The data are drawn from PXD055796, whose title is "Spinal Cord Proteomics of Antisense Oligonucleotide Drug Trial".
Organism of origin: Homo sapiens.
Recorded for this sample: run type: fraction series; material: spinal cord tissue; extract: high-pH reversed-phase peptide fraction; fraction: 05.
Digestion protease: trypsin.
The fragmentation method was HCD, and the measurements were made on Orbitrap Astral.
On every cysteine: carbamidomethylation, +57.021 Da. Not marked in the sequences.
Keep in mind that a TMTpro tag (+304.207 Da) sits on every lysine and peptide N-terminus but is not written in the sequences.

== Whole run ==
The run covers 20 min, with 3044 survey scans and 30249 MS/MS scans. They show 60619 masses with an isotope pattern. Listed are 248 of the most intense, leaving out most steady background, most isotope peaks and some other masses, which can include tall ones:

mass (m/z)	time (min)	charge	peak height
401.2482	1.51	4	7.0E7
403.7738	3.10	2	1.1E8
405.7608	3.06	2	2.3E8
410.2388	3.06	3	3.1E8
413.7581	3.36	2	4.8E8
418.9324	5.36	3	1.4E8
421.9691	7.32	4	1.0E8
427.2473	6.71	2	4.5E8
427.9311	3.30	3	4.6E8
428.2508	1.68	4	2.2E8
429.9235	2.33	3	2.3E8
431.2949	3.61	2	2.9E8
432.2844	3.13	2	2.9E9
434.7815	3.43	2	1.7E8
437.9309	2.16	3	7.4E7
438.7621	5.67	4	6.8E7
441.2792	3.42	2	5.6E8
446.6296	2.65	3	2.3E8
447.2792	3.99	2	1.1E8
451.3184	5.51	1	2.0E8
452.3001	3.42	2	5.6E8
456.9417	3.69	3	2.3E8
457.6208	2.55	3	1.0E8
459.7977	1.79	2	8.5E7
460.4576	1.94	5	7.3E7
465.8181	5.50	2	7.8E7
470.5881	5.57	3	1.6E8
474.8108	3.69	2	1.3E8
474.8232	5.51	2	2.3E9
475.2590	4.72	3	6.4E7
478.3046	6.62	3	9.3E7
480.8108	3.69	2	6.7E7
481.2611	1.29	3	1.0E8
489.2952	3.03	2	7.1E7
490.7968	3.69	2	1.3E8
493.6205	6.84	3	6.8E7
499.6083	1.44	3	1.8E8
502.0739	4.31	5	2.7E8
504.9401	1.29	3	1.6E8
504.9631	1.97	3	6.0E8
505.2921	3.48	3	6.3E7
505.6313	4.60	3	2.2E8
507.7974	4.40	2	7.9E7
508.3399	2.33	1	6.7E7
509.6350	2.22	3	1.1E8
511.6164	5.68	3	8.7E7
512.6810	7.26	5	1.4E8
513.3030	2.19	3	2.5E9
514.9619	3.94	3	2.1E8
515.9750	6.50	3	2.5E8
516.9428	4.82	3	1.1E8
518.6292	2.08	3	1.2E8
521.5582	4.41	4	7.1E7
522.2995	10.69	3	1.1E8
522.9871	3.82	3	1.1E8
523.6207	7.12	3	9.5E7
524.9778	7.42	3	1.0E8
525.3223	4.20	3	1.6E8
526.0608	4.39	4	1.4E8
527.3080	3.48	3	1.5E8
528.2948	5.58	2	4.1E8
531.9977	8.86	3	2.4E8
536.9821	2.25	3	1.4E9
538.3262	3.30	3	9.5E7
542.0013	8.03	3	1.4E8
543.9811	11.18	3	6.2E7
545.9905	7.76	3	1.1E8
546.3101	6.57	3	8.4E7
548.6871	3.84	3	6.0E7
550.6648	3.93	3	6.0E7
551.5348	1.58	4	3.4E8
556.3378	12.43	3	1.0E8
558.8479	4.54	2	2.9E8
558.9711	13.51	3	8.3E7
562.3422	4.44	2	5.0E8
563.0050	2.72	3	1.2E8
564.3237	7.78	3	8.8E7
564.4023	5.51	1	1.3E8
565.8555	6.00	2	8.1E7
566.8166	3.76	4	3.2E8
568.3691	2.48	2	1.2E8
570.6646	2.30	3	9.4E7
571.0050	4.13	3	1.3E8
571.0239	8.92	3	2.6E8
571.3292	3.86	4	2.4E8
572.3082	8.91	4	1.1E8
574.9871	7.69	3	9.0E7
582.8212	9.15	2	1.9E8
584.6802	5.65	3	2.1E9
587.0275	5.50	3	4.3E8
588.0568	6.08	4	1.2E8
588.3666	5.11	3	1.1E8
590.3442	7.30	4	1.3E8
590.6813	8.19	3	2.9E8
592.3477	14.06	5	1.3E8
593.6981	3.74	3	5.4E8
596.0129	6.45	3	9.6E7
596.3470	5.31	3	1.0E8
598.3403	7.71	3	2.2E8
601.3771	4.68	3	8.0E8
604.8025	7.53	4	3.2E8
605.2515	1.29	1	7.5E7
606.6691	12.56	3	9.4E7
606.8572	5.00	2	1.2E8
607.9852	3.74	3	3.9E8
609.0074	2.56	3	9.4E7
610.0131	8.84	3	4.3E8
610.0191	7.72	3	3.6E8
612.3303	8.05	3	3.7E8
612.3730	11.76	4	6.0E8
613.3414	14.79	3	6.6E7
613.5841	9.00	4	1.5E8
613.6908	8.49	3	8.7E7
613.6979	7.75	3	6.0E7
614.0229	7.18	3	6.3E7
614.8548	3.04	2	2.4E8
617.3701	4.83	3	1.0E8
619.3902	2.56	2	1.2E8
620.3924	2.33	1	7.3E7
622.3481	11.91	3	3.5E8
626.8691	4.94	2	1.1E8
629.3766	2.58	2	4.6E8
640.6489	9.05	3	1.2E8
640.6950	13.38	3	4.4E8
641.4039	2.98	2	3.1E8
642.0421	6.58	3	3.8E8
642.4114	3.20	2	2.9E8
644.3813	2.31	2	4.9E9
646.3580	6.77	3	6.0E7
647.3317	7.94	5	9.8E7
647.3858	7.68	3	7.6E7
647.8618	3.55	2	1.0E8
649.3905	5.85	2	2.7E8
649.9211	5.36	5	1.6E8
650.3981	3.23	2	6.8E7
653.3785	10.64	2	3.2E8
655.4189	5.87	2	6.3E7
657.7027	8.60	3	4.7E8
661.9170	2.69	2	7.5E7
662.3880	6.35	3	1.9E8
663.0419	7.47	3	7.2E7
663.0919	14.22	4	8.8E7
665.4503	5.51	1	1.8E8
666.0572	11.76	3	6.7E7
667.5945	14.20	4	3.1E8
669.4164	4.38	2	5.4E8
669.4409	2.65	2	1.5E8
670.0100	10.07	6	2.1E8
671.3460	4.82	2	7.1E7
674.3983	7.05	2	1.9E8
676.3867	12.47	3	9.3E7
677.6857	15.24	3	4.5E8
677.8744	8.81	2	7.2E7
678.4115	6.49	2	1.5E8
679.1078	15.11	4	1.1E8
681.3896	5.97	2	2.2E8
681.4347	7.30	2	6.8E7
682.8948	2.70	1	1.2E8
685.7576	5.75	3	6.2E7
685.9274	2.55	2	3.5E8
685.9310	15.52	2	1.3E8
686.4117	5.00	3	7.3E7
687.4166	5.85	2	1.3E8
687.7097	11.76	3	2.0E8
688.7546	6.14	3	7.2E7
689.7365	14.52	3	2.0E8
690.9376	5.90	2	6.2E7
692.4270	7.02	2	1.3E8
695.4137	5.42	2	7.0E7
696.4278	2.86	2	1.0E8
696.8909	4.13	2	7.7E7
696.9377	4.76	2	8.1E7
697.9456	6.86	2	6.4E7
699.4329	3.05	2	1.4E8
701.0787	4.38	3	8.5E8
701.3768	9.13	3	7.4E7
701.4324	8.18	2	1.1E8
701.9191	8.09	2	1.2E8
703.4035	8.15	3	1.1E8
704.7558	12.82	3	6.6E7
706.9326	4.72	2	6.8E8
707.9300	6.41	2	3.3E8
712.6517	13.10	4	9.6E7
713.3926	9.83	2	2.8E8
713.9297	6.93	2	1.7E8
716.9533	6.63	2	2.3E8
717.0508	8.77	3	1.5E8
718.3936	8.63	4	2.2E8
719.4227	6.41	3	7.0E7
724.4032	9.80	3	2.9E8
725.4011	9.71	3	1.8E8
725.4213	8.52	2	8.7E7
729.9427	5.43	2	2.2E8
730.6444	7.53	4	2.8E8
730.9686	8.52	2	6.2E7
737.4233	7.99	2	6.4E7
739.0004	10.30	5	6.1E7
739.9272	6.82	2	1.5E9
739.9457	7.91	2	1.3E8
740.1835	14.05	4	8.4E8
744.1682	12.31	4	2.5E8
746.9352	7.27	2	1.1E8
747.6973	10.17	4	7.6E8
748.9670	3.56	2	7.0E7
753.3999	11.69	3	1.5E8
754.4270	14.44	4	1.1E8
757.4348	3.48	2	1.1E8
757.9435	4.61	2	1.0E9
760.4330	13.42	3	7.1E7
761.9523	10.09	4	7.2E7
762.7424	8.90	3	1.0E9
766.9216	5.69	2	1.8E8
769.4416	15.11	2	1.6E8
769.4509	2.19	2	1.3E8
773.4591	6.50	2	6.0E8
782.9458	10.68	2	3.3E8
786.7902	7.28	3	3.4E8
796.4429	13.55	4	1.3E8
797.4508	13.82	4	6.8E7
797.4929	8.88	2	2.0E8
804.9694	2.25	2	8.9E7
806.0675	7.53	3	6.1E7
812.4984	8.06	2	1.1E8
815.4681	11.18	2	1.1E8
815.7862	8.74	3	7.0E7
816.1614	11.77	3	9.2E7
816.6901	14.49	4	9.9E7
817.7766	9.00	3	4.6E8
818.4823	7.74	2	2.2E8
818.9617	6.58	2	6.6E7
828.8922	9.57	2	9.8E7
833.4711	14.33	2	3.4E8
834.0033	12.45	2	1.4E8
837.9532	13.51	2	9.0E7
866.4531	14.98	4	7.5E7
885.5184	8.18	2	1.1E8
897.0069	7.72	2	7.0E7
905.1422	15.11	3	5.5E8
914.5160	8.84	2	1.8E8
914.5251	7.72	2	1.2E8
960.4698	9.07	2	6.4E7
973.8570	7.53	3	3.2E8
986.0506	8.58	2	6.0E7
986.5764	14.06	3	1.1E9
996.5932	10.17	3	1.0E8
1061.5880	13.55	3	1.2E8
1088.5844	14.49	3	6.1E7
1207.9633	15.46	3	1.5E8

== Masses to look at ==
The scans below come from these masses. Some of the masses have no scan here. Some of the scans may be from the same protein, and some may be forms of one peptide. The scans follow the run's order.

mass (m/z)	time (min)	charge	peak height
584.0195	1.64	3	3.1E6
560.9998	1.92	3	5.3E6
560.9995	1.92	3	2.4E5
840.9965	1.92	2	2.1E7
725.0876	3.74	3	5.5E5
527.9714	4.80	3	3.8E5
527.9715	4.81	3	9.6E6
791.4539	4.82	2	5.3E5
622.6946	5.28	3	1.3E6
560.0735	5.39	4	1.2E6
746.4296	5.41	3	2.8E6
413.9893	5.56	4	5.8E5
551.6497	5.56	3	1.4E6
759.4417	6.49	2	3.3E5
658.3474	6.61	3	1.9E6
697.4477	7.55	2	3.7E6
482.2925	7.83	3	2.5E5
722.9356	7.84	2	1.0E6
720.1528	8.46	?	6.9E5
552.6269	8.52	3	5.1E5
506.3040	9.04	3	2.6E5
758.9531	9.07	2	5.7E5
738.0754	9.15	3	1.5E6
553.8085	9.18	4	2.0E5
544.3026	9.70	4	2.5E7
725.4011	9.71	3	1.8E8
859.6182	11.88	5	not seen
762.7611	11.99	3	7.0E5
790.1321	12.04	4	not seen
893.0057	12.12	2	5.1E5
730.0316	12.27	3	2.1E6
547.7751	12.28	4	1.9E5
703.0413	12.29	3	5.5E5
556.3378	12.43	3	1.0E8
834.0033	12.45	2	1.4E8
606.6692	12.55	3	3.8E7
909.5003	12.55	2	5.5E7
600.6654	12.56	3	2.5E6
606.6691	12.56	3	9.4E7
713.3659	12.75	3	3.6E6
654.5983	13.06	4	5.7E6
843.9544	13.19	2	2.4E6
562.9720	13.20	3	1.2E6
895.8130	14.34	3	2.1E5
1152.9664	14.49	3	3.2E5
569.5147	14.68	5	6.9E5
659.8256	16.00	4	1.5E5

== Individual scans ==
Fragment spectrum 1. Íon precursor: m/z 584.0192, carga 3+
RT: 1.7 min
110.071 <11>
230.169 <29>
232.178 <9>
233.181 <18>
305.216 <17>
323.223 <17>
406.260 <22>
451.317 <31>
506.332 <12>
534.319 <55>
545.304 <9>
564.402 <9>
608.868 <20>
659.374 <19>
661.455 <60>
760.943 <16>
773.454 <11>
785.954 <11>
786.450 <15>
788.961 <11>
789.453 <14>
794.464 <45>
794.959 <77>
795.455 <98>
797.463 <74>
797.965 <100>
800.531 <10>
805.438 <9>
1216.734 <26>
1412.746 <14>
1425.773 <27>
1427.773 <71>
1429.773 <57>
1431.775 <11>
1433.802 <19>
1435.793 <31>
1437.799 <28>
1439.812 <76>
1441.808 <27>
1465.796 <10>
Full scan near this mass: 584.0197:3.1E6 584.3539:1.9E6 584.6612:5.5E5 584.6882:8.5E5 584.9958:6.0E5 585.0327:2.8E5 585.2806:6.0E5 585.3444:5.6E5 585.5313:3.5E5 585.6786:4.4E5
Likeliest peptide: TQPSSQRPLK [high, 99%]
From: BTB/POZ domain-containing protein 8 (BTBD8, Q5XKL5)
Matched peaks:
mz,ion
305.22,whole tag
406.26,b1
451.32,y1
506.33,a2
534.32,b2
545.30,b7++
564.40,y2
608.87,y8++
661.46,y3
800.53,y4-NH3
805.44,b5
1216.73,y8

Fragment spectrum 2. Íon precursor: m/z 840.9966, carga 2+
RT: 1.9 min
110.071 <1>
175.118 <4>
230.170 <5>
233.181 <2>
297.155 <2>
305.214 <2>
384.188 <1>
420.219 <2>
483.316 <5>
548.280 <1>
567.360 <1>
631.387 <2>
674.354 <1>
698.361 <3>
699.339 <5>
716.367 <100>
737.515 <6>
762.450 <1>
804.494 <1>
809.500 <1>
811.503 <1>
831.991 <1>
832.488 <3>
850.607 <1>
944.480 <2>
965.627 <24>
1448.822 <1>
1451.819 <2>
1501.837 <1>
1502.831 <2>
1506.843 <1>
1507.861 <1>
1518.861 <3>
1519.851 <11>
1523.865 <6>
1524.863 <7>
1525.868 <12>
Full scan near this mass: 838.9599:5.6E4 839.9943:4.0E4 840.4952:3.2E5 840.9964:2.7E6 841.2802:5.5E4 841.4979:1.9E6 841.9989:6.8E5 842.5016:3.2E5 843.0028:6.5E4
Likeliest peptide: KLDPAQSASR [high, 99%]
From: Spectrin alpha chain, non-erythrocytic 1 (SPTAN1, Q13813)
Matched peaks:
mz,ion
175.12,y1
297.16,internal-PAQ
305.21,whole tag
384.19,internal-PAQS
420.22,y4
548.28,y5
567.36,b5++
631.39,b6++
698.36,y7-H2O
699.34,y7-NH3
716.37,y7
737.52,b1
831.99,parent-H2O++
832.49,parent-NH3++
850.61,b2
944.48,y9
965.63,b3

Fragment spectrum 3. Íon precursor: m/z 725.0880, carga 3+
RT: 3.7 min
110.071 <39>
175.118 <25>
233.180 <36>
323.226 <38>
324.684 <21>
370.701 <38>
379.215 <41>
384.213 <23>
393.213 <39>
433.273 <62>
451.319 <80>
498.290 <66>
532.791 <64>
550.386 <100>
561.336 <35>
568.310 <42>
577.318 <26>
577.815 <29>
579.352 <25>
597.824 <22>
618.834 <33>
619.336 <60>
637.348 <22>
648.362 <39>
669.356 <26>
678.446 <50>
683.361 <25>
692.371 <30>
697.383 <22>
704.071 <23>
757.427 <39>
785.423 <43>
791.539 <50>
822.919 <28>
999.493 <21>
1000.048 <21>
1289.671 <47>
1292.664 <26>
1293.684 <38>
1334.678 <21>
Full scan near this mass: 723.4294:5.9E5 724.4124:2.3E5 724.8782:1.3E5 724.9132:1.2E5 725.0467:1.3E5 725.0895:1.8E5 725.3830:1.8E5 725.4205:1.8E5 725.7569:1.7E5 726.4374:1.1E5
Likeliest peptide: QQSHPLSATQIQVK [high, 99%]
From: Spectrin alpha chain, non-erythrocytic 1 (SPTAN1, Q13813)
Matched peaks:
mz,ion
110.07,H immonium
384.21,b4-H2O++
393.21,b4++
433.27,b1
451.32,y1
498.29,b6++
532.79,b7-H2O++
550.39,y2
561.34,b2
568.31,b8-H2O++
577.32,b8++
577.82,b8++ 13C
618.83,b9-H2O++
619.34,b9-NH3++
648.36,b3
678.45,y3
683.36,b10-NH3++
757.43,a4
785.42,b4
791.54,y4

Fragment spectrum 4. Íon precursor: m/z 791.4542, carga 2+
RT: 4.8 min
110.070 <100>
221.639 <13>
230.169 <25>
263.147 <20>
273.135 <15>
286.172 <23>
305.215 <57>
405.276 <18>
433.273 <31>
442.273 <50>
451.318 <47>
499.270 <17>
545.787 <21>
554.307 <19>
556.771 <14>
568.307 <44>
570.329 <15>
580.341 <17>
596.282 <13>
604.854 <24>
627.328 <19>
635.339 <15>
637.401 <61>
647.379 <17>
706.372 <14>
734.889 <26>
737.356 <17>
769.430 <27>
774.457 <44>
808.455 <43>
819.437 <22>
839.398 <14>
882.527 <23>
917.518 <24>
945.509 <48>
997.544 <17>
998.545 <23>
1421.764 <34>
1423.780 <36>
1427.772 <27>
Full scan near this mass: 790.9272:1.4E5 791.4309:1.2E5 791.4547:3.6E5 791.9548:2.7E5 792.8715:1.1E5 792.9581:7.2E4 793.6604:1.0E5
Likeliest peptide: QFVEHWK [high, 98%]
From: Spectrin alpha chain, non-erythrocytic 1 (SPTAN1, Q13813)
Matched peaks:
mz,ion
110.07,H immonium
305.22,whole tag
405.28,a1
433.27,b1
451.32,y1
580.34,b2
637.40,y2
774.46,y3
808.46,b4
917.52,a5
945.51,b5

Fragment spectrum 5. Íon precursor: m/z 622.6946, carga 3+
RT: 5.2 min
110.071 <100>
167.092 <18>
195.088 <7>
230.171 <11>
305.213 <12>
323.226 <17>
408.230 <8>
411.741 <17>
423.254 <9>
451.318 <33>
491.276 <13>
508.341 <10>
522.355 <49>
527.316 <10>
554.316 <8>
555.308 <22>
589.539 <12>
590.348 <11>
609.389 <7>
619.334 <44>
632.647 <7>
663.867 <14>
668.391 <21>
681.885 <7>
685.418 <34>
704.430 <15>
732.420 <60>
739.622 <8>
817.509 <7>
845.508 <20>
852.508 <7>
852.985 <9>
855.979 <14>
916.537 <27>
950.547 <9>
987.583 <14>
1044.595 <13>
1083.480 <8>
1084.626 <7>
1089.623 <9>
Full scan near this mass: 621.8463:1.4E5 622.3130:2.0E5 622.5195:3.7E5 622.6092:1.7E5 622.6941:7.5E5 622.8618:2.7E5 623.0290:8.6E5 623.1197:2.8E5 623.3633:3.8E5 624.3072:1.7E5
Likeliest peptide: ADQLIAAGHYAK [high, 99%]
From: Spectrin alpha chain, non-erythrocytic 1 (SPTAN1, Q13813)
Matched peaks:
mz,ion
110.07,H immonium
167.09,internal-GH-CO
195.09,internal-GH
305.21,whole tag
411.74,y4++
451.32,y1
491.28,b2
522.36,y2
619.33,b3
668.39,y3-NH3
685.42,y3
732.42,b4
817.51,a5
845.51,b5
916.54,b6
987.58,b7
1044.60,b8

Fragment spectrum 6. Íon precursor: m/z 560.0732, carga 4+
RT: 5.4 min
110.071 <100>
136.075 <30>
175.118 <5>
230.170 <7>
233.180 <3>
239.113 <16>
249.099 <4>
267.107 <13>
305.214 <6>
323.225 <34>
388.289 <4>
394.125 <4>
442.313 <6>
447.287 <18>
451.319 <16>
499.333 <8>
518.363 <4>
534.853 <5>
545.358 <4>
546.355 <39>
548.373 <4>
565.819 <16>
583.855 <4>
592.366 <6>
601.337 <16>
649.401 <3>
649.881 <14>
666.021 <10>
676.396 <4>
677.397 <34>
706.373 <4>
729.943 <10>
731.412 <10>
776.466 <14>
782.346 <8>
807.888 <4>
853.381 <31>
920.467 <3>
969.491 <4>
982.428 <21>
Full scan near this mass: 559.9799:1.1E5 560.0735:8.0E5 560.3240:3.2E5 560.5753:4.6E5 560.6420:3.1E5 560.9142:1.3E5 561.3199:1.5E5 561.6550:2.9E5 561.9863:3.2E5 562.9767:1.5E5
Likeliest peptide: AAVMVYDDANKK [high, 99%]
From: Protein enabled homolog (ENAH, Q8N8S7)
Matched peaks:
mz,ion
136.08,Y immonium
305.21,whole tag
394.13,internal-YDD
442.31,y2++
447.29,b2
451.32,y1
499.33,y3++
518.36,a3
534.85,y4++
546.36,b3
583.86,y5-NH3++
592.37,y5++
649.40,a4
649.88,y6++
677.40,b4
731.41,y7++
776.47,b5

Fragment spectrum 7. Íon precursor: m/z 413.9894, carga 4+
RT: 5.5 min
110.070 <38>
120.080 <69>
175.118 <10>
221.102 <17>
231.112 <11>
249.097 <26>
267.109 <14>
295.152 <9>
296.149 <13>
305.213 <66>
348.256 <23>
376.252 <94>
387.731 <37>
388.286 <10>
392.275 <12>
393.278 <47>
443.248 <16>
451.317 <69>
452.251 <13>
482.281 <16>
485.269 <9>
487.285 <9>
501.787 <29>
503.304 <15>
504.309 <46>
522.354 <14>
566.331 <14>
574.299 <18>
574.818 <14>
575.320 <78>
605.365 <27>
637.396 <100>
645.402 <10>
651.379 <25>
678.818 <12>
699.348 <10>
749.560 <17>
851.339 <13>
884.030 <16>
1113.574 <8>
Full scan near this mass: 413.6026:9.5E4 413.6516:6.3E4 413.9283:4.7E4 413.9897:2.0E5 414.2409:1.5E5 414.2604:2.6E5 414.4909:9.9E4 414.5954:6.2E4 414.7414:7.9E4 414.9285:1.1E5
Against scan 4, the neutral mass is about 71.03 Da heavier. The peaks in common include scan 4's y1 and y2. Shifted by that mass: scan 4's b1 to 504.31 (b2 here), b2 to 651.38 (b3 here).
Likeliest peptide: AQFVEHWK [high, 99%]
From: Spectrin alpha chain, non-erythrocytic 1 (SPTAN1, Q13813)
Matched peaks:
mz,ion
110.07,H immonium
120.08,F immonium
249.10,internal-EH-H2O
267.11,internal-EH
305.21,whole tag
348.26,a1
376.25,b1
387.73,y3++
443.25,y4-H2O++
451.32,y1
452.25,y4++
487.29,b2-NH3
501.79,y5++
504.31,b2
575.32,y6++
637.40,y2
651.38,b3

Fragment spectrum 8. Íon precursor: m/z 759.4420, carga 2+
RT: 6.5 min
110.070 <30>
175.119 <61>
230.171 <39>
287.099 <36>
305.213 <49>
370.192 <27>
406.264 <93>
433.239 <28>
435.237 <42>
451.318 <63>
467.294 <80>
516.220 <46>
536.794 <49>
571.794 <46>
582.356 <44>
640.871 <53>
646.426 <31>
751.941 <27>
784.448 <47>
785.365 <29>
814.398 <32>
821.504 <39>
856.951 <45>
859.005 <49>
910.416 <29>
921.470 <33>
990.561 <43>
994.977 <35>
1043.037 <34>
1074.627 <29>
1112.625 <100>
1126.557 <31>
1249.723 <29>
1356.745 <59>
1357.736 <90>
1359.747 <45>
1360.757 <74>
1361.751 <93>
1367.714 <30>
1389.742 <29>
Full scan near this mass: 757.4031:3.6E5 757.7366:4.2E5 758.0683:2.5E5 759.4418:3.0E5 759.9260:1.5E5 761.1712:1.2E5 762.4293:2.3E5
Likeliest peptide: TVAACNLPIVR [fairly high, 90%]
From: Protein AMBP (AMBP, P02760)
Matched peaks:
mz,ion
175.12,y1
305.21,whole tag
406.26,b1
467.29,y4-NH3
921.47,b6
1112.63,y10

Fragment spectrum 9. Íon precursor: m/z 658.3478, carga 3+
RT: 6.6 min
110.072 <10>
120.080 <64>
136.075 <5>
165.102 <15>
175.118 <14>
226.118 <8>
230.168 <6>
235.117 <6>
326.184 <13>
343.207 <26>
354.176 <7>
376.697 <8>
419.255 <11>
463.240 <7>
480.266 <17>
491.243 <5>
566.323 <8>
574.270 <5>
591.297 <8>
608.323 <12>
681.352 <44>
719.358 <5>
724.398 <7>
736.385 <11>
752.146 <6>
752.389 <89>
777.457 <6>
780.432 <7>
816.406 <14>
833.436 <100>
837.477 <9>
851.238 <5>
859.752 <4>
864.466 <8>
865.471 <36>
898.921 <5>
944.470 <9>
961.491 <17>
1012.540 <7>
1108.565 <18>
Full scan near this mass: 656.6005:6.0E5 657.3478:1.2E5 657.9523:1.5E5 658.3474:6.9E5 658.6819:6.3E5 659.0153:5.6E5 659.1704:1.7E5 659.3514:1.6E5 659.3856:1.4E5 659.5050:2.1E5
Likeliest peptide: NFDALFQPQQHPAR [high, 99%]
From: Phenylalanine--tRNA ligase alpha subunit (FARSA, Q9Y285)
Matched peaks:
mz,ion
110.07,H immonium
120.08,F immonium
175.12,y1
226.12,internal-QP
235.12,internal-HP
326.18,y3-NH3
343.21,y3
354.18,internal-QPQ
419.26,b1
463.24,y4-NH3
480.27,y4
566.32,b2
591.30,y5-NH3
608.32,y5
681.35,b3
719.36,y6-NH3
724.40,a4
736.39,y6
752.39,b4
816.41,y7-NH3
833.44,y7
837.48,a5
865.47,b5
944.47,y8-NH3
961.49,y8
1012.54,b6
1108.57,y9

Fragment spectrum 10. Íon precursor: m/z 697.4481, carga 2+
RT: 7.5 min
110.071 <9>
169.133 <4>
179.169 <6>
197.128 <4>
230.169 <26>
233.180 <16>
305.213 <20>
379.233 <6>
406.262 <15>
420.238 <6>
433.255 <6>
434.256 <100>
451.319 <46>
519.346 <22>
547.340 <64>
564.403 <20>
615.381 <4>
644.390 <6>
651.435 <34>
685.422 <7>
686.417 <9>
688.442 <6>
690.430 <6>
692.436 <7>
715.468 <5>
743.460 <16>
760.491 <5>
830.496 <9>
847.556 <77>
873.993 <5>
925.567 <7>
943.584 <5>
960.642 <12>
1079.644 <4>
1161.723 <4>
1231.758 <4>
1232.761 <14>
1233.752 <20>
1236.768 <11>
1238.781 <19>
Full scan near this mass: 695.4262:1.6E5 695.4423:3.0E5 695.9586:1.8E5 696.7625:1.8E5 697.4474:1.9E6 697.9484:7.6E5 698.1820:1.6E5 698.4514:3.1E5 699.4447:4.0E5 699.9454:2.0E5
Likeliest peptide: EIPVSIK [high, 99%]
From: Isoform 2 of STE20-like serine/threonine-protein kinase (SLK, Q9H2G2-2) (or a close relative)
Matched peaks:
mz,ion
169.13,internal-PV-CO
197.13,internal-PV
305.21,whole tag
406.26,a1
434.26,b1
451.32,y1
519.35,a2
547.34,b2
564.40,y2
644.39,b3
651.44,y3
688.44,parent-H2O++
715.47,a4
743.46,b4
830.50,b5
847.56,y5
925.57,b6-H2O
943.58,b6
960.64,y6

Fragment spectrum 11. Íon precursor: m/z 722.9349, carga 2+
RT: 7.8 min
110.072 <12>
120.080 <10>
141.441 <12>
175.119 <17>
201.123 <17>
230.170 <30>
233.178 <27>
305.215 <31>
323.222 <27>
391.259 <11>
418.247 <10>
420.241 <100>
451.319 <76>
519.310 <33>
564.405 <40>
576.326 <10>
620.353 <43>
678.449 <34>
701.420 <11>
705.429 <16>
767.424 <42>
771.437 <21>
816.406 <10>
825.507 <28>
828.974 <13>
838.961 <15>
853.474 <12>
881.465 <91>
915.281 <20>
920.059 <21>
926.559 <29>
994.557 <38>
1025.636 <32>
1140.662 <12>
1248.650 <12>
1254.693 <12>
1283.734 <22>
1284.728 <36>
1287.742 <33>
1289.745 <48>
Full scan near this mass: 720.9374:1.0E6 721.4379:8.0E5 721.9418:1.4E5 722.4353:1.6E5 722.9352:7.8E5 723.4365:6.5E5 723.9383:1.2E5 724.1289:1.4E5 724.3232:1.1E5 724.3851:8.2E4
Likeliest peptide: DVTFNLK [high, 99%]
From: Oxysterol-binding protein-related protein 9 (OSBPL9, Q96SU4)
Matched peaks:
mz,ion
120.08,F immonium
201.12,internal-VT
305.22,whole tag
420.24,b1
451.32,y1
519.31,b2
564.41,y2
620.35,b3
678.45,y3
767.42,b4
825.51,y4
853.47,a5
881.47,b5
926.56,y5
994.56,b6
1025.64,y6

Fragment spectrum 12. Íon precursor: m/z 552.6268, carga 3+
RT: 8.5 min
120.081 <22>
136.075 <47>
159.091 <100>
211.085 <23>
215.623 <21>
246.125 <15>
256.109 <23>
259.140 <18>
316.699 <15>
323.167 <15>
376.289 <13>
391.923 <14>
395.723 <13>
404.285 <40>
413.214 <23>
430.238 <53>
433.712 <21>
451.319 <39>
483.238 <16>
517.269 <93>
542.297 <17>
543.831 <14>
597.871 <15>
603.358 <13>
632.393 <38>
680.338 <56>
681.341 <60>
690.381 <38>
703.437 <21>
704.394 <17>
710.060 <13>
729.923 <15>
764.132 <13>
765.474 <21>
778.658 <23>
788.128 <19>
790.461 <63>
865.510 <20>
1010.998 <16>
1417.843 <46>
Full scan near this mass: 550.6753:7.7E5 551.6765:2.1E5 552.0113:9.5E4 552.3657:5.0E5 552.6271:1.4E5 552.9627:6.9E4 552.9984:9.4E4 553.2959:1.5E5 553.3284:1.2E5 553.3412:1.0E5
Likeliest peptide: VLDASWYSPGTR [high, 99%]
From: Thiosulfate sulfurtransferase (TST, Q16762)
Matched peaks:
mz,ion
136.08,Y immonium
159.09,W immonium
215.62,y4++
259.14,y5++
376.29,a1
404.29,b1
413.21,y4-NH3
430.24,y4
433.71,y7++
517.27,y5
632.39,b3
680.34,y6
703.44,b4
790.46,b5

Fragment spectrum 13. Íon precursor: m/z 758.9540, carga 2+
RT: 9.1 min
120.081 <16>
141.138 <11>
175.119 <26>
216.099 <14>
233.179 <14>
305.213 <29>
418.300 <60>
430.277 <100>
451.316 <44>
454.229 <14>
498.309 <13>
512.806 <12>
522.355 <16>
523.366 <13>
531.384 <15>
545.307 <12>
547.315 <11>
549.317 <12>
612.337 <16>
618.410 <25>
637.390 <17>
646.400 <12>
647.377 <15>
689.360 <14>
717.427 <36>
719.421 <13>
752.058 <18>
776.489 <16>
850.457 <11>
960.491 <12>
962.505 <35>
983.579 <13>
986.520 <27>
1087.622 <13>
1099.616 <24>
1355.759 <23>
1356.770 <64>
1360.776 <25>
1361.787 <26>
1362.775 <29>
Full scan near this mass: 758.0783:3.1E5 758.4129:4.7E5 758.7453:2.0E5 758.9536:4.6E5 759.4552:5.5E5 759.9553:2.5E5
Likeliest peptide: LLSASPVDAAIR [high, 99%]
From: Aladin (AAAS, Q9NRG9)
Matched peaks:
mz,ion
175.12,y1
305.21,whole tag
418.30,b1
430.28,y4
454.23,internal-PVDAA
531.38,b2
545.31,y5
618.41,b3
776.49,b5
986.52,y10
1087.62,b8
1099.62,y11

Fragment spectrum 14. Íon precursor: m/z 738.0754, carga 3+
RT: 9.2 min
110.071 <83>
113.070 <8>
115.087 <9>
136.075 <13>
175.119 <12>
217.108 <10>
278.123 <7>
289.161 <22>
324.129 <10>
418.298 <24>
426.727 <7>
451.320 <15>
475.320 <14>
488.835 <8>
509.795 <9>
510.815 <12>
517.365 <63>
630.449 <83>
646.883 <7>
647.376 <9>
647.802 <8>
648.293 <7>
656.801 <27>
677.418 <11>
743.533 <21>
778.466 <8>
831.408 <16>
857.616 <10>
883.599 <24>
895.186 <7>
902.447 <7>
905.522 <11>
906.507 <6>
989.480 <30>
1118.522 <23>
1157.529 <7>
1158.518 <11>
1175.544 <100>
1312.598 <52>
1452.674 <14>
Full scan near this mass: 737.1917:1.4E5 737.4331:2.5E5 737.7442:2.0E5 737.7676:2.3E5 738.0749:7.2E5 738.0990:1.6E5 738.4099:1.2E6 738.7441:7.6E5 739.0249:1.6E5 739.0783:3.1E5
Likeliest peptide: LVLIRHGESAWNLENR with an M+1 precursor [fairly high, 90%]
From: Phosphoglycerate mutase 1 (PGAM1, P18669)
Matched peaks:
mz,ion
110.07,H immonium
175.12,y1
289.16,y2
324.13,internal-HGE
418.30,b1
517.37,b2
630.45,b3
646.88,b9-NH3++
647.80,y11-H2O++
648.29,y11-NH3++
656.80,y11++
743.53,b4
831.41,y6
902.45,y7
989.48,y8
1118.52,y9
1157.53,y10-H2O
1158.52,y10-NH3
1175.54,y10
1312.60,y11

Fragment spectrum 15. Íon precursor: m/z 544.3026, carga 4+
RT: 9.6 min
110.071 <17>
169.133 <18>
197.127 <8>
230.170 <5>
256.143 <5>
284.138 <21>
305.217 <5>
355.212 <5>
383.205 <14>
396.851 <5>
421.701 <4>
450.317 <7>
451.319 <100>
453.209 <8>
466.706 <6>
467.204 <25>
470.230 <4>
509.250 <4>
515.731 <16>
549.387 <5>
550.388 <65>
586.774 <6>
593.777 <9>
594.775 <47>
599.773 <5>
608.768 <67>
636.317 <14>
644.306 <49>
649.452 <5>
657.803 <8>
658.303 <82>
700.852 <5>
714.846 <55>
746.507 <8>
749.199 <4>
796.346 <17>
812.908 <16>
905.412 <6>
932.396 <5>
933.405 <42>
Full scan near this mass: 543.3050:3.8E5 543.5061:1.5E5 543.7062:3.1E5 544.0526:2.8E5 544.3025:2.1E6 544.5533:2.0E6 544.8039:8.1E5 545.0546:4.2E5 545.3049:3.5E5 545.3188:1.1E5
Likeliest peptide: TDDCHPWVLPVVK [high, 99%]
From: Aspartate aminotransferase, cytoplasmic (GOT1, P17174)
Matched peaks:
mz,ion
110.07,H immonium
169.13,internal-PV-CO
197.13,internal-PV
256.14,internal-PW-CO
284.14,internal-PW
383.21,internal-PWV
451.32,y1
467.20,b5++
515.73,b6++
550.39,y2
599.77,b7-H2O++
608.77,b7++
636.32,b3
649.45,y3
658.30,b8++
714.85,b9++
746.51,y4
796.35,b4
812.91,b11++
905.41,a5
933.41,b5

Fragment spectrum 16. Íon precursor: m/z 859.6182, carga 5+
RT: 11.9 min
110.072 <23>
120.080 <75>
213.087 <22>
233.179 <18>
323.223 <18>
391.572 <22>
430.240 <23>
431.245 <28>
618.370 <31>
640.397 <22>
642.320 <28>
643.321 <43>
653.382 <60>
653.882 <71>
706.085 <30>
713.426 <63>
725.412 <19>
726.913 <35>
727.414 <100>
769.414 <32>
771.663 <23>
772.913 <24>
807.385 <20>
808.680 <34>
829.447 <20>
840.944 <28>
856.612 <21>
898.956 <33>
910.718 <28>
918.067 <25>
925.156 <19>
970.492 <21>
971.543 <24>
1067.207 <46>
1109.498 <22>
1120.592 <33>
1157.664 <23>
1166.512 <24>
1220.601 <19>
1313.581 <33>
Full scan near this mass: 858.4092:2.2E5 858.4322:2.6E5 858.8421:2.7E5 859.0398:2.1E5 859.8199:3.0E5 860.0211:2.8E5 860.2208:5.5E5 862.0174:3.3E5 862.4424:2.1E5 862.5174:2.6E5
Likeliest peptide: KPGAGDTAFPGTGGFSATFDYQQAFGNSTGGFDGQAR [low, 60%]; alternatively anything else [low, 40%]
From: RNA-binding protein 14 (RBM14, Q96PK6), if the peptide is right
Matched peaks:
mz,ion
120.08,F immonium
431.25,y4
618.37,b7++
653.88,b8++
727.41,b9++
807.39,y8
1109.50,y11
1166.51,y12
1313.58,y13

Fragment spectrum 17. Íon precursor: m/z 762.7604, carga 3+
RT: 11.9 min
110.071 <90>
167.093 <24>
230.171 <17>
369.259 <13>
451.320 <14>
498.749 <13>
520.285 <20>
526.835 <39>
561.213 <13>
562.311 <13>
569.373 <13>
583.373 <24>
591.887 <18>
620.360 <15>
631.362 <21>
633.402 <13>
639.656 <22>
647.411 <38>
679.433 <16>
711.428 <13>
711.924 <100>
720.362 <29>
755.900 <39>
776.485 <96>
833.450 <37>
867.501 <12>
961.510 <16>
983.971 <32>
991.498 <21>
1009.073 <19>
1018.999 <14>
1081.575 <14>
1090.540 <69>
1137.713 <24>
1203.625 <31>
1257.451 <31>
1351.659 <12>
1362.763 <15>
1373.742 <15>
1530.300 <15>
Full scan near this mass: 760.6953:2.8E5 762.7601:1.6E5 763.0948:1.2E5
Likeliest peptide: WDNIQELLGHPVEK [high, 99%]
From: Phagosome assembly factor 1 (PHAF1, Q9BSU1)
Matched peaks:
mz,ion
110.07,H immonium
451.32,y1
679.43,y3
720.36,b3
755.90,b10++
776.49,y4
833.45,b4
961.51,b5
1090.54,b6
1203.63,b7
1373.74,b9

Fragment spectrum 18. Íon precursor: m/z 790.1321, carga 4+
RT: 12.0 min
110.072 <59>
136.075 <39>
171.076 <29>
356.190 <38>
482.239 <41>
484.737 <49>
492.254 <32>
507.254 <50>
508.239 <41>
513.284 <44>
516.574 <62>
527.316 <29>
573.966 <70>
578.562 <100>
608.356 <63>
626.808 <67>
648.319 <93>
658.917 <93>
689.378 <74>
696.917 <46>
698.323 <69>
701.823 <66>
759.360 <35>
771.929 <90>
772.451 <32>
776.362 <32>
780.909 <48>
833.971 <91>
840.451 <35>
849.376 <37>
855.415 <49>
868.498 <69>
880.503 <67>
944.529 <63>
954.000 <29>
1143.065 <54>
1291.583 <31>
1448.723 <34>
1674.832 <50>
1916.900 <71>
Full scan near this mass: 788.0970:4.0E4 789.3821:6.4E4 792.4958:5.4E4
Likeliest peptide: unassigned

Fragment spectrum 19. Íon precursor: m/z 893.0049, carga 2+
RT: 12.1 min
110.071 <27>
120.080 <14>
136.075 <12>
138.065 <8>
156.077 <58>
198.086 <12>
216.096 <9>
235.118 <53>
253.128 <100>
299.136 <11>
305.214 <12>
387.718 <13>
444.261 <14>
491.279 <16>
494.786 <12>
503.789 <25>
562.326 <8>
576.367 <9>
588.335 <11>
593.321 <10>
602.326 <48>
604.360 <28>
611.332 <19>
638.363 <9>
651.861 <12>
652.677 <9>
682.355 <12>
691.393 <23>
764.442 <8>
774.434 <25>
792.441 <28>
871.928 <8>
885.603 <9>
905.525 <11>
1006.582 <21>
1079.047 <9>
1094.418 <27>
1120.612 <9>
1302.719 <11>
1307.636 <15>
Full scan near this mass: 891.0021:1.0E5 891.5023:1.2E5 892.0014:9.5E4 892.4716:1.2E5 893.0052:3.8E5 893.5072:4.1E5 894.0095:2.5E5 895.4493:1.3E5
Likeliest peptide: DALSTLTNTVIVPH [high, 99%]
From: Plakophilin-4 (PKP4, Q99569)
Matched peaks:
mz,ion
110.07,H immonium
138.07,y1-H2O
156.08,y1
198.09,internal-TN-H2O
216.10,internal-TN
235.12,y2-H2O
253.13,y2
305.21,whole tag
491.28,b2
576.37,a3
604.36,b3
691.39,b4
764.44,a5
774.43,b5-H2O
792.44,b5
905.53,b6
1006.58,b7
1120.61,b8
1302.72,b10-H2O

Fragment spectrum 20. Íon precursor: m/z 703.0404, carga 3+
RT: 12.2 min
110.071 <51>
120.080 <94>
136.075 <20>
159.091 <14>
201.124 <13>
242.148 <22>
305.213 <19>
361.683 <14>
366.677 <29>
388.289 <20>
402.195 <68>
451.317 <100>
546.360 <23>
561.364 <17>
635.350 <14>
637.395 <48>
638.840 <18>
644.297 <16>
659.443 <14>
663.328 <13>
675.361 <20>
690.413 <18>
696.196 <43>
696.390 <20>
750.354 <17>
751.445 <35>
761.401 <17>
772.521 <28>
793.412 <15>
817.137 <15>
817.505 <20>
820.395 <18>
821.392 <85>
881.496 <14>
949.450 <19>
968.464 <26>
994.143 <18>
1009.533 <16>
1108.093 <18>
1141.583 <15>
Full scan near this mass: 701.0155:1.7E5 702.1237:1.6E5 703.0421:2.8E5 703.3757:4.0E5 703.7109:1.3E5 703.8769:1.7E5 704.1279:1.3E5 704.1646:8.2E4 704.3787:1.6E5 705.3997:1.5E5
Likeliest peptide: DENSAFLQFNWK [high, 99%]
From: Spectrin alpha chain, non-erythrocytic 1 (SPTAN1, Q13813)
Matched peaks:
mz,ion
120.08,F immonium
159.09,W immonium
242.15,internal-LQ
305.21,whole tag
451.32,y1
635.35,y7-NH3++
637.40,y2
663.33,b3
750.35,b4
751.45,y3
821.39,b5
968.46,b6
1009.53,y5-NH3

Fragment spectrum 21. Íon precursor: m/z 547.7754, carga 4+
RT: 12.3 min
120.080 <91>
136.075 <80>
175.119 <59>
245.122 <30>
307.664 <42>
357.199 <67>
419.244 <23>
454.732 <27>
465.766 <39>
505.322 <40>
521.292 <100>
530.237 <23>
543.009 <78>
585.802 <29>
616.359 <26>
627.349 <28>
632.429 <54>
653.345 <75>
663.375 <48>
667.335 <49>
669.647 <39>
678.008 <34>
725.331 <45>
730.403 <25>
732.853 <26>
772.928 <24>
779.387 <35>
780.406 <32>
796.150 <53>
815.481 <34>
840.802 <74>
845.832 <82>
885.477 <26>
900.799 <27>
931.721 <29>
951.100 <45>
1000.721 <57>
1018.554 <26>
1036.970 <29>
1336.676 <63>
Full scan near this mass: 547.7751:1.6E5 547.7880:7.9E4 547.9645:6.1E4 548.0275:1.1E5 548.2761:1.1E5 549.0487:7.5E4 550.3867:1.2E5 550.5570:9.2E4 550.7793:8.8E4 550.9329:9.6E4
Likeliest peptide: DGHVSLQEYMAFMISR [high, 99%]
From: Spectrin alpha chain, non-erythrocytic 1 (SPTAN1, Q13813)
Matched peaks:
mz,ion
120.08,F immonium
136.08,Y immonium
175.12,y1
245.12,y2-NH3
307.66,b3++
357.20,b4++
521.29,b7++
585.80,b8++
653.35,y5
667.34,b9++
732.85,b10++
779.39,y13-NH3++

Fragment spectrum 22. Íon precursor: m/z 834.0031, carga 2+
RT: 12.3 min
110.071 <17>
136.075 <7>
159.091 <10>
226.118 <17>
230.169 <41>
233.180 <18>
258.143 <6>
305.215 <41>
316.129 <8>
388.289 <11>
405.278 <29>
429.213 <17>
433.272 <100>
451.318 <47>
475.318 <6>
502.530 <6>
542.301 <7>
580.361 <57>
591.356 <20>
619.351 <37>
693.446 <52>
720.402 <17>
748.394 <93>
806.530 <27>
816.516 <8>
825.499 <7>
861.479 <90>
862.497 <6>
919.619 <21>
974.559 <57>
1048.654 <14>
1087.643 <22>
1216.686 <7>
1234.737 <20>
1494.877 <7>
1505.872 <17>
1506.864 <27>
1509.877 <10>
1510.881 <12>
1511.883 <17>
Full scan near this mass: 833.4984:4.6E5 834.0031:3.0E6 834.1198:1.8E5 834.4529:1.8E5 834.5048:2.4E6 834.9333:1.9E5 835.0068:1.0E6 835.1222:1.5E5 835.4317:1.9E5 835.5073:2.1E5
Likeliest peptide: QWELLLEK [high, 99%]
From: Spectrin alpha chain, non-erythrocytic 1 (SPTAN1, Q13813)
Matched peaks:
mz,ion
159.09,W immonium
305.22,whole tag
316.13,internal-WE
405.28,a1
429.21,internal-WEL
433.27,b1
451.32,y1
580.36,y2
591.36,a2
619.35,b2
693.45,y3
720.40,a3
748.39,b3
806.53,y4
861.48,b4
919.62,y5
974.56,b5
1048.65,y6
1087.64,b6
1216.69,b7
1234.74,y7

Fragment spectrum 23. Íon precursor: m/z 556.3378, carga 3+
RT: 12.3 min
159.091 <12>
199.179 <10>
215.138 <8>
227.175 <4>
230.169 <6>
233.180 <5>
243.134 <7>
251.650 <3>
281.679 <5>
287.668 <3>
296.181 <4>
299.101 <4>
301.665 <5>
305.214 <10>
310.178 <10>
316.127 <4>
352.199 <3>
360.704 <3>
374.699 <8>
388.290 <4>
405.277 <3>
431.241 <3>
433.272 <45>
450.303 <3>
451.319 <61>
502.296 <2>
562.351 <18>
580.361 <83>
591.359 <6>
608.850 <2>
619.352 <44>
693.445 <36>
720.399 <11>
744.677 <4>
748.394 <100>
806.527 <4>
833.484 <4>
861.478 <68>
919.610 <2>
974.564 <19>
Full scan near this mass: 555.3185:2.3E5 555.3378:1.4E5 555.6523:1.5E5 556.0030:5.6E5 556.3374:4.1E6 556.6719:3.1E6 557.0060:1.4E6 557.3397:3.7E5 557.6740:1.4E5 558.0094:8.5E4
Same neutral mass as scan 22, in a different charge state and at about the same time. Recurring here: scan 22's b3, b4, b5, y1, y2, y3, y4 and y5.
Likeliest peptide: QWELLLEK [high, 99%]
From: Spectrin alpha chain, non-erythrocytic 1 (SPTAN1, Q13813)
Matched peaks:
mz,ion
159.09,W immonium
199.18,internal-LL-CO
215.14,internal-EL-CO
227.18,internal-LL
243.13,internal-EL
281.68,y2-H2O++
305.21,whole tag
316.13,internal-WE
405.28,a1
433.27,b1
451.32,y1
562.35,y2-H2O
580.36,y2
591.36,a2
619.35,b2
693.45,y3
720.40,a3
748.39,b3
806.53,y4
833.48,a4
861.48,b4
919.61,y5
974.56,b5

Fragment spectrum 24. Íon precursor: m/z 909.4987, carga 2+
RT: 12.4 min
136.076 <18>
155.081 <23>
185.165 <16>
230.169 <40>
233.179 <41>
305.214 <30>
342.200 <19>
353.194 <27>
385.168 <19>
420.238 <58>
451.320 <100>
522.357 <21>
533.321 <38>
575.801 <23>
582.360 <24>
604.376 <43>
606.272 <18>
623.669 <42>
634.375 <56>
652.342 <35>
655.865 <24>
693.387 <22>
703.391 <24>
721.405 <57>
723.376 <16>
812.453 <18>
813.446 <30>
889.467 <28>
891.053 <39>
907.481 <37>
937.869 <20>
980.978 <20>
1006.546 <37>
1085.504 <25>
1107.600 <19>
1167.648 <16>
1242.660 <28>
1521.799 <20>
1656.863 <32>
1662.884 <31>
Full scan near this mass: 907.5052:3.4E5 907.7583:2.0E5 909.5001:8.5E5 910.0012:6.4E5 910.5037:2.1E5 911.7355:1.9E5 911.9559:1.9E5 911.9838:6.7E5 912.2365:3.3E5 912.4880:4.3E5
Likeliest peptide: DLTSWVTEMK [high, 99%]
From: Spectrin alpha chain, non-erythrocytic 1 (SPTAN1, Q13813)
Matched peaks:
mz,ion
305.21,whole tag
420.24,b1
451.32,y1
533.32,b2
582.36,y2
634.38,b3
693.39,y3-H2O
703.39,b4-H2O
721.41,b4
812.45,y4
889.47,b5-H2O
907.48,b5
1006.55,b6
1107.60,b7

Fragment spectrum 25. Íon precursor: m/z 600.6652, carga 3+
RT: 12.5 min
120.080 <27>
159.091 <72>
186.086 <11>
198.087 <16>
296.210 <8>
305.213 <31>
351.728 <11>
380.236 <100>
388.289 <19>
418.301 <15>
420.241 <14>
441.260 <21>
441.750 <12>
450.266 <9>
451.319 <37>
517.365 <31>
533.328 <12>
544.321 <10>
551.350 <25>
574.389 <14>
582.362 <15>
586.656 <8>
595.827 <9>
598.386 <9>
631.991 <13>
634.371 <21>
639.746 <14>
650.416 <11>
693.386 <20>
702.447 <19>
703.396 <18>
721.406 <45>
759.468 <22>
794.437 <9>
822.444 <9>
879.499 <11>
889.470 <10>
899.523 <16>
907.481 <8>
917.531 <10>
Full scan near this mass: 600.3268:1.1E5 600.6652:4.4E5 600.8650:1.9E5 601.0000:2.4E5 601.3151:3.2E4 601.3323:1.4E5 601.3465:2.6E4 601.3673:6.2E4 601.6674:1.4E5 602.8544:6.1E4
Compared with scan 24, this peptide measures about 18.01 Da lighter. Shared peaks include scan 24's b1, b2, b3, b4, b5, y1 and y2. Moved by the same mass: scan 24's y4 to 794.44.
Likeliest peptide: DLTSWVTE(-18.01)MK [low, 55%]; alternatively DLTSWVT(-18.01)EMK [very low, 35%]
The doubt is over which residue is modified.
From: Spectrin alpha chain, non-erythrocytic 1 (SPTAN1, Q13813)
Matched peaks (top candidate):
mz,ion
159.09,W immonium
305.21,whole tag
420.24,b1
451.32,y1
533.33,b2
582.36,y2
634.37,b3
693.39,y3
703.40,b4-H2O
721.41,b4
794.44,y4
889.47,b5-H2O
907.48,b5

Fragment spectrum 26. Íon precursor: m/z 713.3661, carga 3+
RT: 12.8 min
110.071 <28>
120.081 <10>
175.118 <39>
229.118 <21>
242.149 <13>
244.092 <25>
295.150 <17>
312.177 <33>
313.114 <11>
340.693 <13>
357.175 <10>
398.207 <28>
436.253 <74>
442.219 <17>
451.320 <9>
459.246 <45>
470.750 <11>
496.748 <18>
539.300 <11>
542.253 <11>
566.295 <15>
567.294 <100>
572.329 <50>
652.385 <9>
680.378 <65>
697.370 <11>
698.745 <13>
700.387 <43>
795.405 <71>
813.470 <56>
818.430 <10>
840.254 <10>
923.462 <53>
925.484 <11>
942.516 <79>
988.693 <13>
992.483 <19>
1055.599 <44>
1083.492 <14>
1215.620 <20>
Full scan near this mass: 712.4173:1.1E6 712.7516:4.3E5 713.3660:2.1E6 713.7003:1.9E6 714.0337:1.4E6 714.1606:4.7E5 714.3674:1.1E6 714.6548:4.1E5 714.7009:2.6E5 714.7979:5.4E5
Likeliest peptide: MMLDQCLELQLFHR [high, 99%]
From: Spectrin alpha chain, non-erythrocytic 1 (SPTAN1, Q13813)
Matched peaks:
mz,ion
110.07,H immonium
120.08,F immonium
175.12,y1
229.12,internal-LD
242.15,internal-LQ
244.09,internal-DQ
295.15,y2-NH3
312.18,y2
357.18,internal-LDQ
436.25,b1
442.22,y3-NH3
459.25,y3
539.30,a2
567.29,b2
572.33,y4
652.39,a3
680.38,b3
700.39,y5
795.41,b4
813.47,y6
923.46,b5
925.48,y7-NH3
942.52,y7
1055.60,y8
1083.49,b6
1215.62,y9

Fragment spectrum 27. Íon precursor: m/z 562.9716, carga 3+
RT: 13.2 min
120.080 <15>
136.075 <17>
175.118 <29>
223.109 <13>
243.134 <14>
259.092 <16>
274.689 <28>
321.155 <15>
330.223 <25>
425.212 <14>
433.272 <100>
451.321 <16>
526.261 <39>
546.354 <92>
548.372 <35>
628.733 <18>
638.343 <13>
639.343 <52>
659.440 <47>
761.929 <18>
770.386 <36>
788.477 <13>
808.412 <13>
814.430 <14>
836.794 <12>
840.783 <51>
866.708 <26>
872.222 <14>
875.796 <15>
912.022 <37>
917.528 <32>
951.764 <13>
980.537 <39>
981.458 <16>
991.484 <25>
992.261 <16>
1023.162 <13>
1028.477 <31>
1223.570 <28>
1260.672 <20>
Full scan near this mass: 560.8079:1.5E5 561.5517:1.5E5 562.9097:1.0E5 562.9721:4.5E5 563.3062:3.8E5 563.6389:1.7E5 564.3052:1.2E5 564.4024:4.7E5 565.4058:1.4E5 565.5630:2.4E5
Likeliest peptide: QLLEEMLTSYR [high, 99%]
From: Protein phosphatase 1B (PPM1B, O75688)
Matched peaks:
mz,ion
136.08,Y immonium
175.12,y1
243.13,internal-LE
259.09,internal-EE
321.16,y2-NH3
425.21,y3
433.27,b1
526.26,y4
546.35,b2
639.34,y5
659.44,b3
770.39,y6
788.48,b4
917.53,b5
1028.48,y8

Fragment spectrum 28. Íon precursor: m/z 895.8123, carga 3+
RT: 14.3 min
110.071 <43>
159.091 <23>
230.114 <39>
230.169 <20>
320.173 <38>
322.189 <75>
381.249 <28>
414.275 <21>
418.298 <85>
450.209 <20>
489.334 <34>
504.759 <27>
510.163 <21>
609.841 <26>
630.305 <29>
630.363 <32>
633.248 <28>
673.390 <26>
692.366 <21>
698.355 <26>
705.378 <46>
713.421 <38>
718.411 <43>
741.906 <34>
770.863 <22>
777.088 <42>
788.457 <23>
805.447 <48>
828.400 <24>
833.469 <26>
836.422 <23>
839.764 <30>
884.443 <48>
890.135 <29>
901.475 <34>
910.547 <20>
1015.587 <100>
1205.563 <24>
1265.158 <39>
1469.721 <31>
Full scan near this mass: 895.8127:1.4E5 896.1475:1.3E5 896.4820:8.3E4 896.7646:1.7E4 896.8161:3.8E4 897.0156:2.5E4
Likeliest peptide: IANDNS(-18.01)LNHEYLPILGLAEFR [very low, 30%]; alternatively IANDNSLNHE(-18.01)YLPILGLAEFR [very low, 5%]; alternatively anything else [medium, 65%]
The doubt is over which residue is modified.
From: Aspartate aminotransferase, cytoplasmic (GOT1, P17174), if the peptide is right
Matched peaks (top candidate):
mz,ion
110.07,H immonium
322.19,y2
381.25,internal-PILG
418.30,b1
489.33,b2
692.37,y6
718.41,b4
770.86,b11-NH3++
805.45,y7
884.44,b13++
890.14,parent-NH3+++
901.48,b6
1015.59,y9

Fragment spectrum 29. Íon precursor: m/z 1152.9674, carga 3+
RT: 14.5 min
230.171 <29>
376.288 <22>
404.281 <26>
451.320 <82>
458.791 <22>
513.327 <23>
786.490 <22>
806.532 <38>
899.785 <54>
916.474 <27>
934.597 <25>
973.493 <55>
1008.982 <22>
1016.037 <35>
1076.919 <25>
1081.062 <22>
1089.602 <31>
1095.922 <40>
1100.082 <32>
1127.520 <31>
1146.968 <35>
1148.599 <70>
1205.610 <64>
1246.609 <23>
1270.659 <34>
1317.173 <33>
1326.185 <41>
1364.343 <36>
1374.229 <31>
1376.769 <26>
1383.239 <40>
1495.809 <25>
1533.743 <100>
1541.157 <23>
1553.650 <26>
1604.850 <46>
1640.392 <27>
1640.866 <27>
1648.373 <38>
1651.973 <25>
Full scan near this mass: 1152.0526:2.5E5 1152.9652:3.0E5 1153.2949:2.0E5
Likeliest peptide: VCTQLLVSRPDEENITSYLQLIEK [fairly high, 90%]
From: Protein Smaug homolog 2 (SAMD4B, Q5PRF9)
Matched peaks:
mz,ion
376.29,a1
404.28,b1
451.32,y1
458.79,y5-H2O++
806.53,y4
916.47,b13++
934.60,y5
973.49,b14++
1146.97,parent-H2O+++
1205.61,b18++
1317.17,b20-H2O++
1326.19,b20++
1374.23,b21-NH3++

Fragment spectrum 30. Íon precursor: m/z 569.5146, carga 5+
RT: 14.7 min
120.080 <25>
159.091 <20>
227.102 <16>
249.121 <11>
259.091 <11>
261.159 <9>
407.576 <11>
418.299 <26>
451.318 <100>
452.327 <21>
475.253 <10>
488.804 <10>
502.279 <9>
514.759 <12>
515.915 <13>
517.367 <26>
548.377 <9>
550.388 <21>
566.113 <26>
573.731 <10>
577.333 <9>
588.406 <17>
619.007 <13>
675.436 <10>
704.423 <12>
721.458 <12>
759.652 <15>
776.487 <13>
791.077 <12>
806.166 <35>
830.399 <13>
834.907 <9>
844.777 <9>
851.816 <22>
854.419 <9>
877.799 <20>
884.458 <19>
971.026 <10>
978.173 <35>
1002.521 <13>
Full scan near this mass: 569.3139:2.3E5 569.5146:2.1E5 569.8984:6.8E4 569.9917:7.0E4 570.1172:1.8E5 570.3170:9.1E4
Likeliest peptide: IVASTLSNPELFEEWTGNVK with an M+1 precursor [fairly high, 90%]
From: Aspartate aminotransferase, cytoplasmic (GOT1, P17174)
Matched peaks:
mz,ion
120.08,F immonium
159.09,W immonium
227.10,internal-PE
259.09,internal-EE
261.16,internal-LF
418.30,b1
451.32,y1
517.37,b2
550.39,y2
588.41,b3
675.44,b4
704.42,y4-NH3
721.46,y4
776.49,b5

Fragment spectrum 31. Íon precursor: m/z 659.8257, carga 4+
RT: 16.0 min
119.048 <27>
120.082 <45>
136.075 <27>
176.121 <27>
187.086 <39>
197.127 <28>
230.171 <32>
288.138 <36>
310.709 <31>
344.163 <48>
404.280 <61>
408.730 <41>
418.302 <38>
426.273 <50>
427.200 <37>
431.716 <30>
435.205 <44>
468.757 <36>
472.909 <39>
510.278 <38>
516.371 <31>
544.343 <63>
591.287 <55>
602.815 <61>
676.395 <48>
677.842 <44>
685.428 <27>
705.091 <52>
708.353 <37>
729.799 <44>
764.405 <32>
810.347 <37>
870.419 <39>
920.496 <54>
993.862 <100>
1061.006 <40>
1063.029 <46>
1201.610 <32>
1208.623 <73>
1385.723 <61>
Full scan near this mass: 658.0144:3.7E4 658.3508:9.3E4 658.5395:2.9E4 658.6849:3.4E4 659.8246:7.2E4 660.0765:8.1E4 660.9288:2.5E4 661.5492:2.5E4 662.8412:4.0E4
Likeliest peptide: VASNPYTWFTMEALEETWR with an M+1 precursor [low, 60%]; alternatively anything else [low, 40%]
From: Spectrin alpha chain, non-erythrocytic 1 (SPTAN1, Q13813), if the peptide is right
Matched peaks:
mz,ion
120.08,F immonium
136.08,Y immonium
404.28,b1
544.34,b3-H2O
591.29,y4
676.40,b4

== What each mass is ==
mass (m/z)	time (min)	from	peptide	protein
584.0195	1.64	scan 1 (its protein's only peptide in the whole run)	TQPSSQRPLK	BTBD8 (rests on one peptide)
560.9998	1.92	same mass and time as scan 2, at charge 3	KLDPAQSASR	SPTAN1
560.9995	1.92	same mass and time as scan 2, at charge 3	KLDPAQSASR	SPTAN1
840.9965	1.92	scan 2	KLDPAQSASR	SPTAN1
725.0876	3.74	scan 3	QQSHPLSATQIQVK	SPTAN1
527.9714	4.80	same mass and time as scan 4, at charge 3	QFVEHWK	SPTAN1
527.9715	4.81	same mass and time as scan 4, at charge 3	QFVEHWK	SPTAN1
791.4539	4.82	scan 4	QFVEHWK	SPTAN1
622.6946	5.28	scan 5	ADQLIAAGHYAK	SPTAN1
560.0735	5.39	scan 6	AAVMVYDDANKK	ENAH
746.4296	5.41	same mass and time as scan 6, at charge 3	AAVMVYDDANKK	ENAH
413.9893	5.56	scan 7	AQFVEHWK	SPTAN1
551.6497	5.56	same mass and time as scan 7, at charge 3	AQFVEHWK	SPTAN1
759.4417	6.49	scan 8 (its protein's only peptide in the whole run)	TVAACNLPIVR	AMBP (rests on one peptide)
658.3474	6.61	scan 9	NFDALFQPQQHPAR	FARSA
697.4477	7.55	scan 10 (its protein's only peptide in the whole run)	EIPVSIK	SLK (or a close relative) (rests on one peptide)
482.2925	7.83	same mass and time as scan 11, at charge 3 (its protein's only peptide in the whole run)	DVTFNLK	OSBPL9 (rests on one peptide)
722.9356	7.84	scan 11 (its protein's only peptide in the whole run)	DVTFNLK	OSBPL9 (rests on one peptide)
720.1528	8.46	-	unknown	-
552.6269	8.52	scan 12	VLDASWYSPGTR	TST
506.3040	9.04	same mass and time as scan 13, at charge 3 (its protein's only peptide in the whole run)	LLSASPVDAAIR	AAAS (rests on one peptide)
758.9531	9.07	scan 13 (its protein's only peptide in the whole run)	LLSASPVDAAIR	AAAS (rests on one peptide)
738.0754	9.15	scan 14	LVLIRHGESAWNLENR with an M+1 precursor	PGAM1
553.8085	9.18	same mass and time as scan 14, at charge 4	LVLIRHGESAWNLENR with an M+1 precursor	PGAM1
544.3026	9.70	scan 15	TDDCHPWVLPVVK	GOT1
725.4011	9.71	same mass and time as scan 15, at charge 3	TDDCHPWVLPVVK	GOT1
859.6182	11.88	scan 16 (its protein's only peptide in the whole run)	KPGAGDTAFPGTGGFSATFDYQQAFGNSTGGFDGQAR (uncertain)	RBM14, if the peptide is right (rests on one peptide)
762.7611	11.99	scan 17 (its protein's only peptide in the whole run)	WDNIQELLGHPVEK	PHAF1 (rests on one peptide)
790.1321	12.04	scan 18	unknown	-
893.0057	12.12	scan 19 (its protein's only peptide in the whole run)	DALSTLTNTVIVPH	PKP4 (rests on one peptide)
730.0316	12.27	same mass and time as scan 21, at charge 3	DGHVSLQEYMAFMISR	SPTAN1
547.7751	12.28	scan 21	DGHVSLQEYMAFMISR	SPTAN1
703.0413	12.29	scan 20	DENSAFLQFNWK	SPTAN1
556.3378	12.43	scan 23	QWELLLEK	SPTAN1
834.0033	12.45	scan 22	QWELLLEK	SPTAN1
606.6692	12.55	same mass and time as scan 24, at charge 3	DLTSWVTEMK	SPTAN1
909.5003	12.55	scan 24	DLTSWVTEMK	SPTAN1
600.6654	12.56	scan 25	DLTSWVTE(-18.01)MK (site uncertain)	SPTAN1
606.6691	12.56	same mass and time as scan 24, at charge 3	DLTSWVTEMK	SPTAN1
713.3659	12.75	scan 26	MMLDQCLELQLFHR	SPTAN1
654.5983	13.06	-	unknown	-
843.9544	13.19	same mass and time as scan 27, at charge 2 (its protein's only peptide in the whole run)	QLLEEMLTSYR	PPM1B (rests on one peptide)
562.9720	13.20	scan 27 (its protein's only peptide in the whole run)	QLLEEMLTSYR	PPM1B (rests on one peptide)
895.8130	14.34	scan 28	IANDNS(-18.01)LNHEYLPILGLAEFR (only a guess)	GOT1, if the peptide is right
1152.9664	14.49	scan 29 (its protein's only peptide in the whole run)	VCTQLLVSRPDEENITSYLQLIEK	SAMD4B (rests on one peptide)
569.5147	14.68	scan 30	IVASTLSNPELFEEWTGNVK with an M+1 precursor	GOT1
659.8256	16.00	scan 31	VASNPYTWFTMEALEETWR with an M+1 precursor (uncertain)	SPTAN1, if the peptide is right

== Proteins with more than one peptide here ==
- Scans 2, 3, 4, 5, 7, 20, 21, 22, 23, 24, 25 and 26: 10 peptides of Spectrin alpha chain, non-erythrocytic 1 (SPTAN1, Q13813). These scans cover residues 130-137, 322-335, 372-381, 1023-1032, 1439-1452, 1508-1519, 1846-1853, 1973-1984 and 2383-2398 of its 2472 residues. Scan 31 may belong here too.
- Scans 15 and 30: 2 peptides of Aspartate aminotransferase, cytoplasmic (GOT1, P17174). These scans cover residues 43-55 and 306-325 of its 413 residues. Scan 28 may belong here too.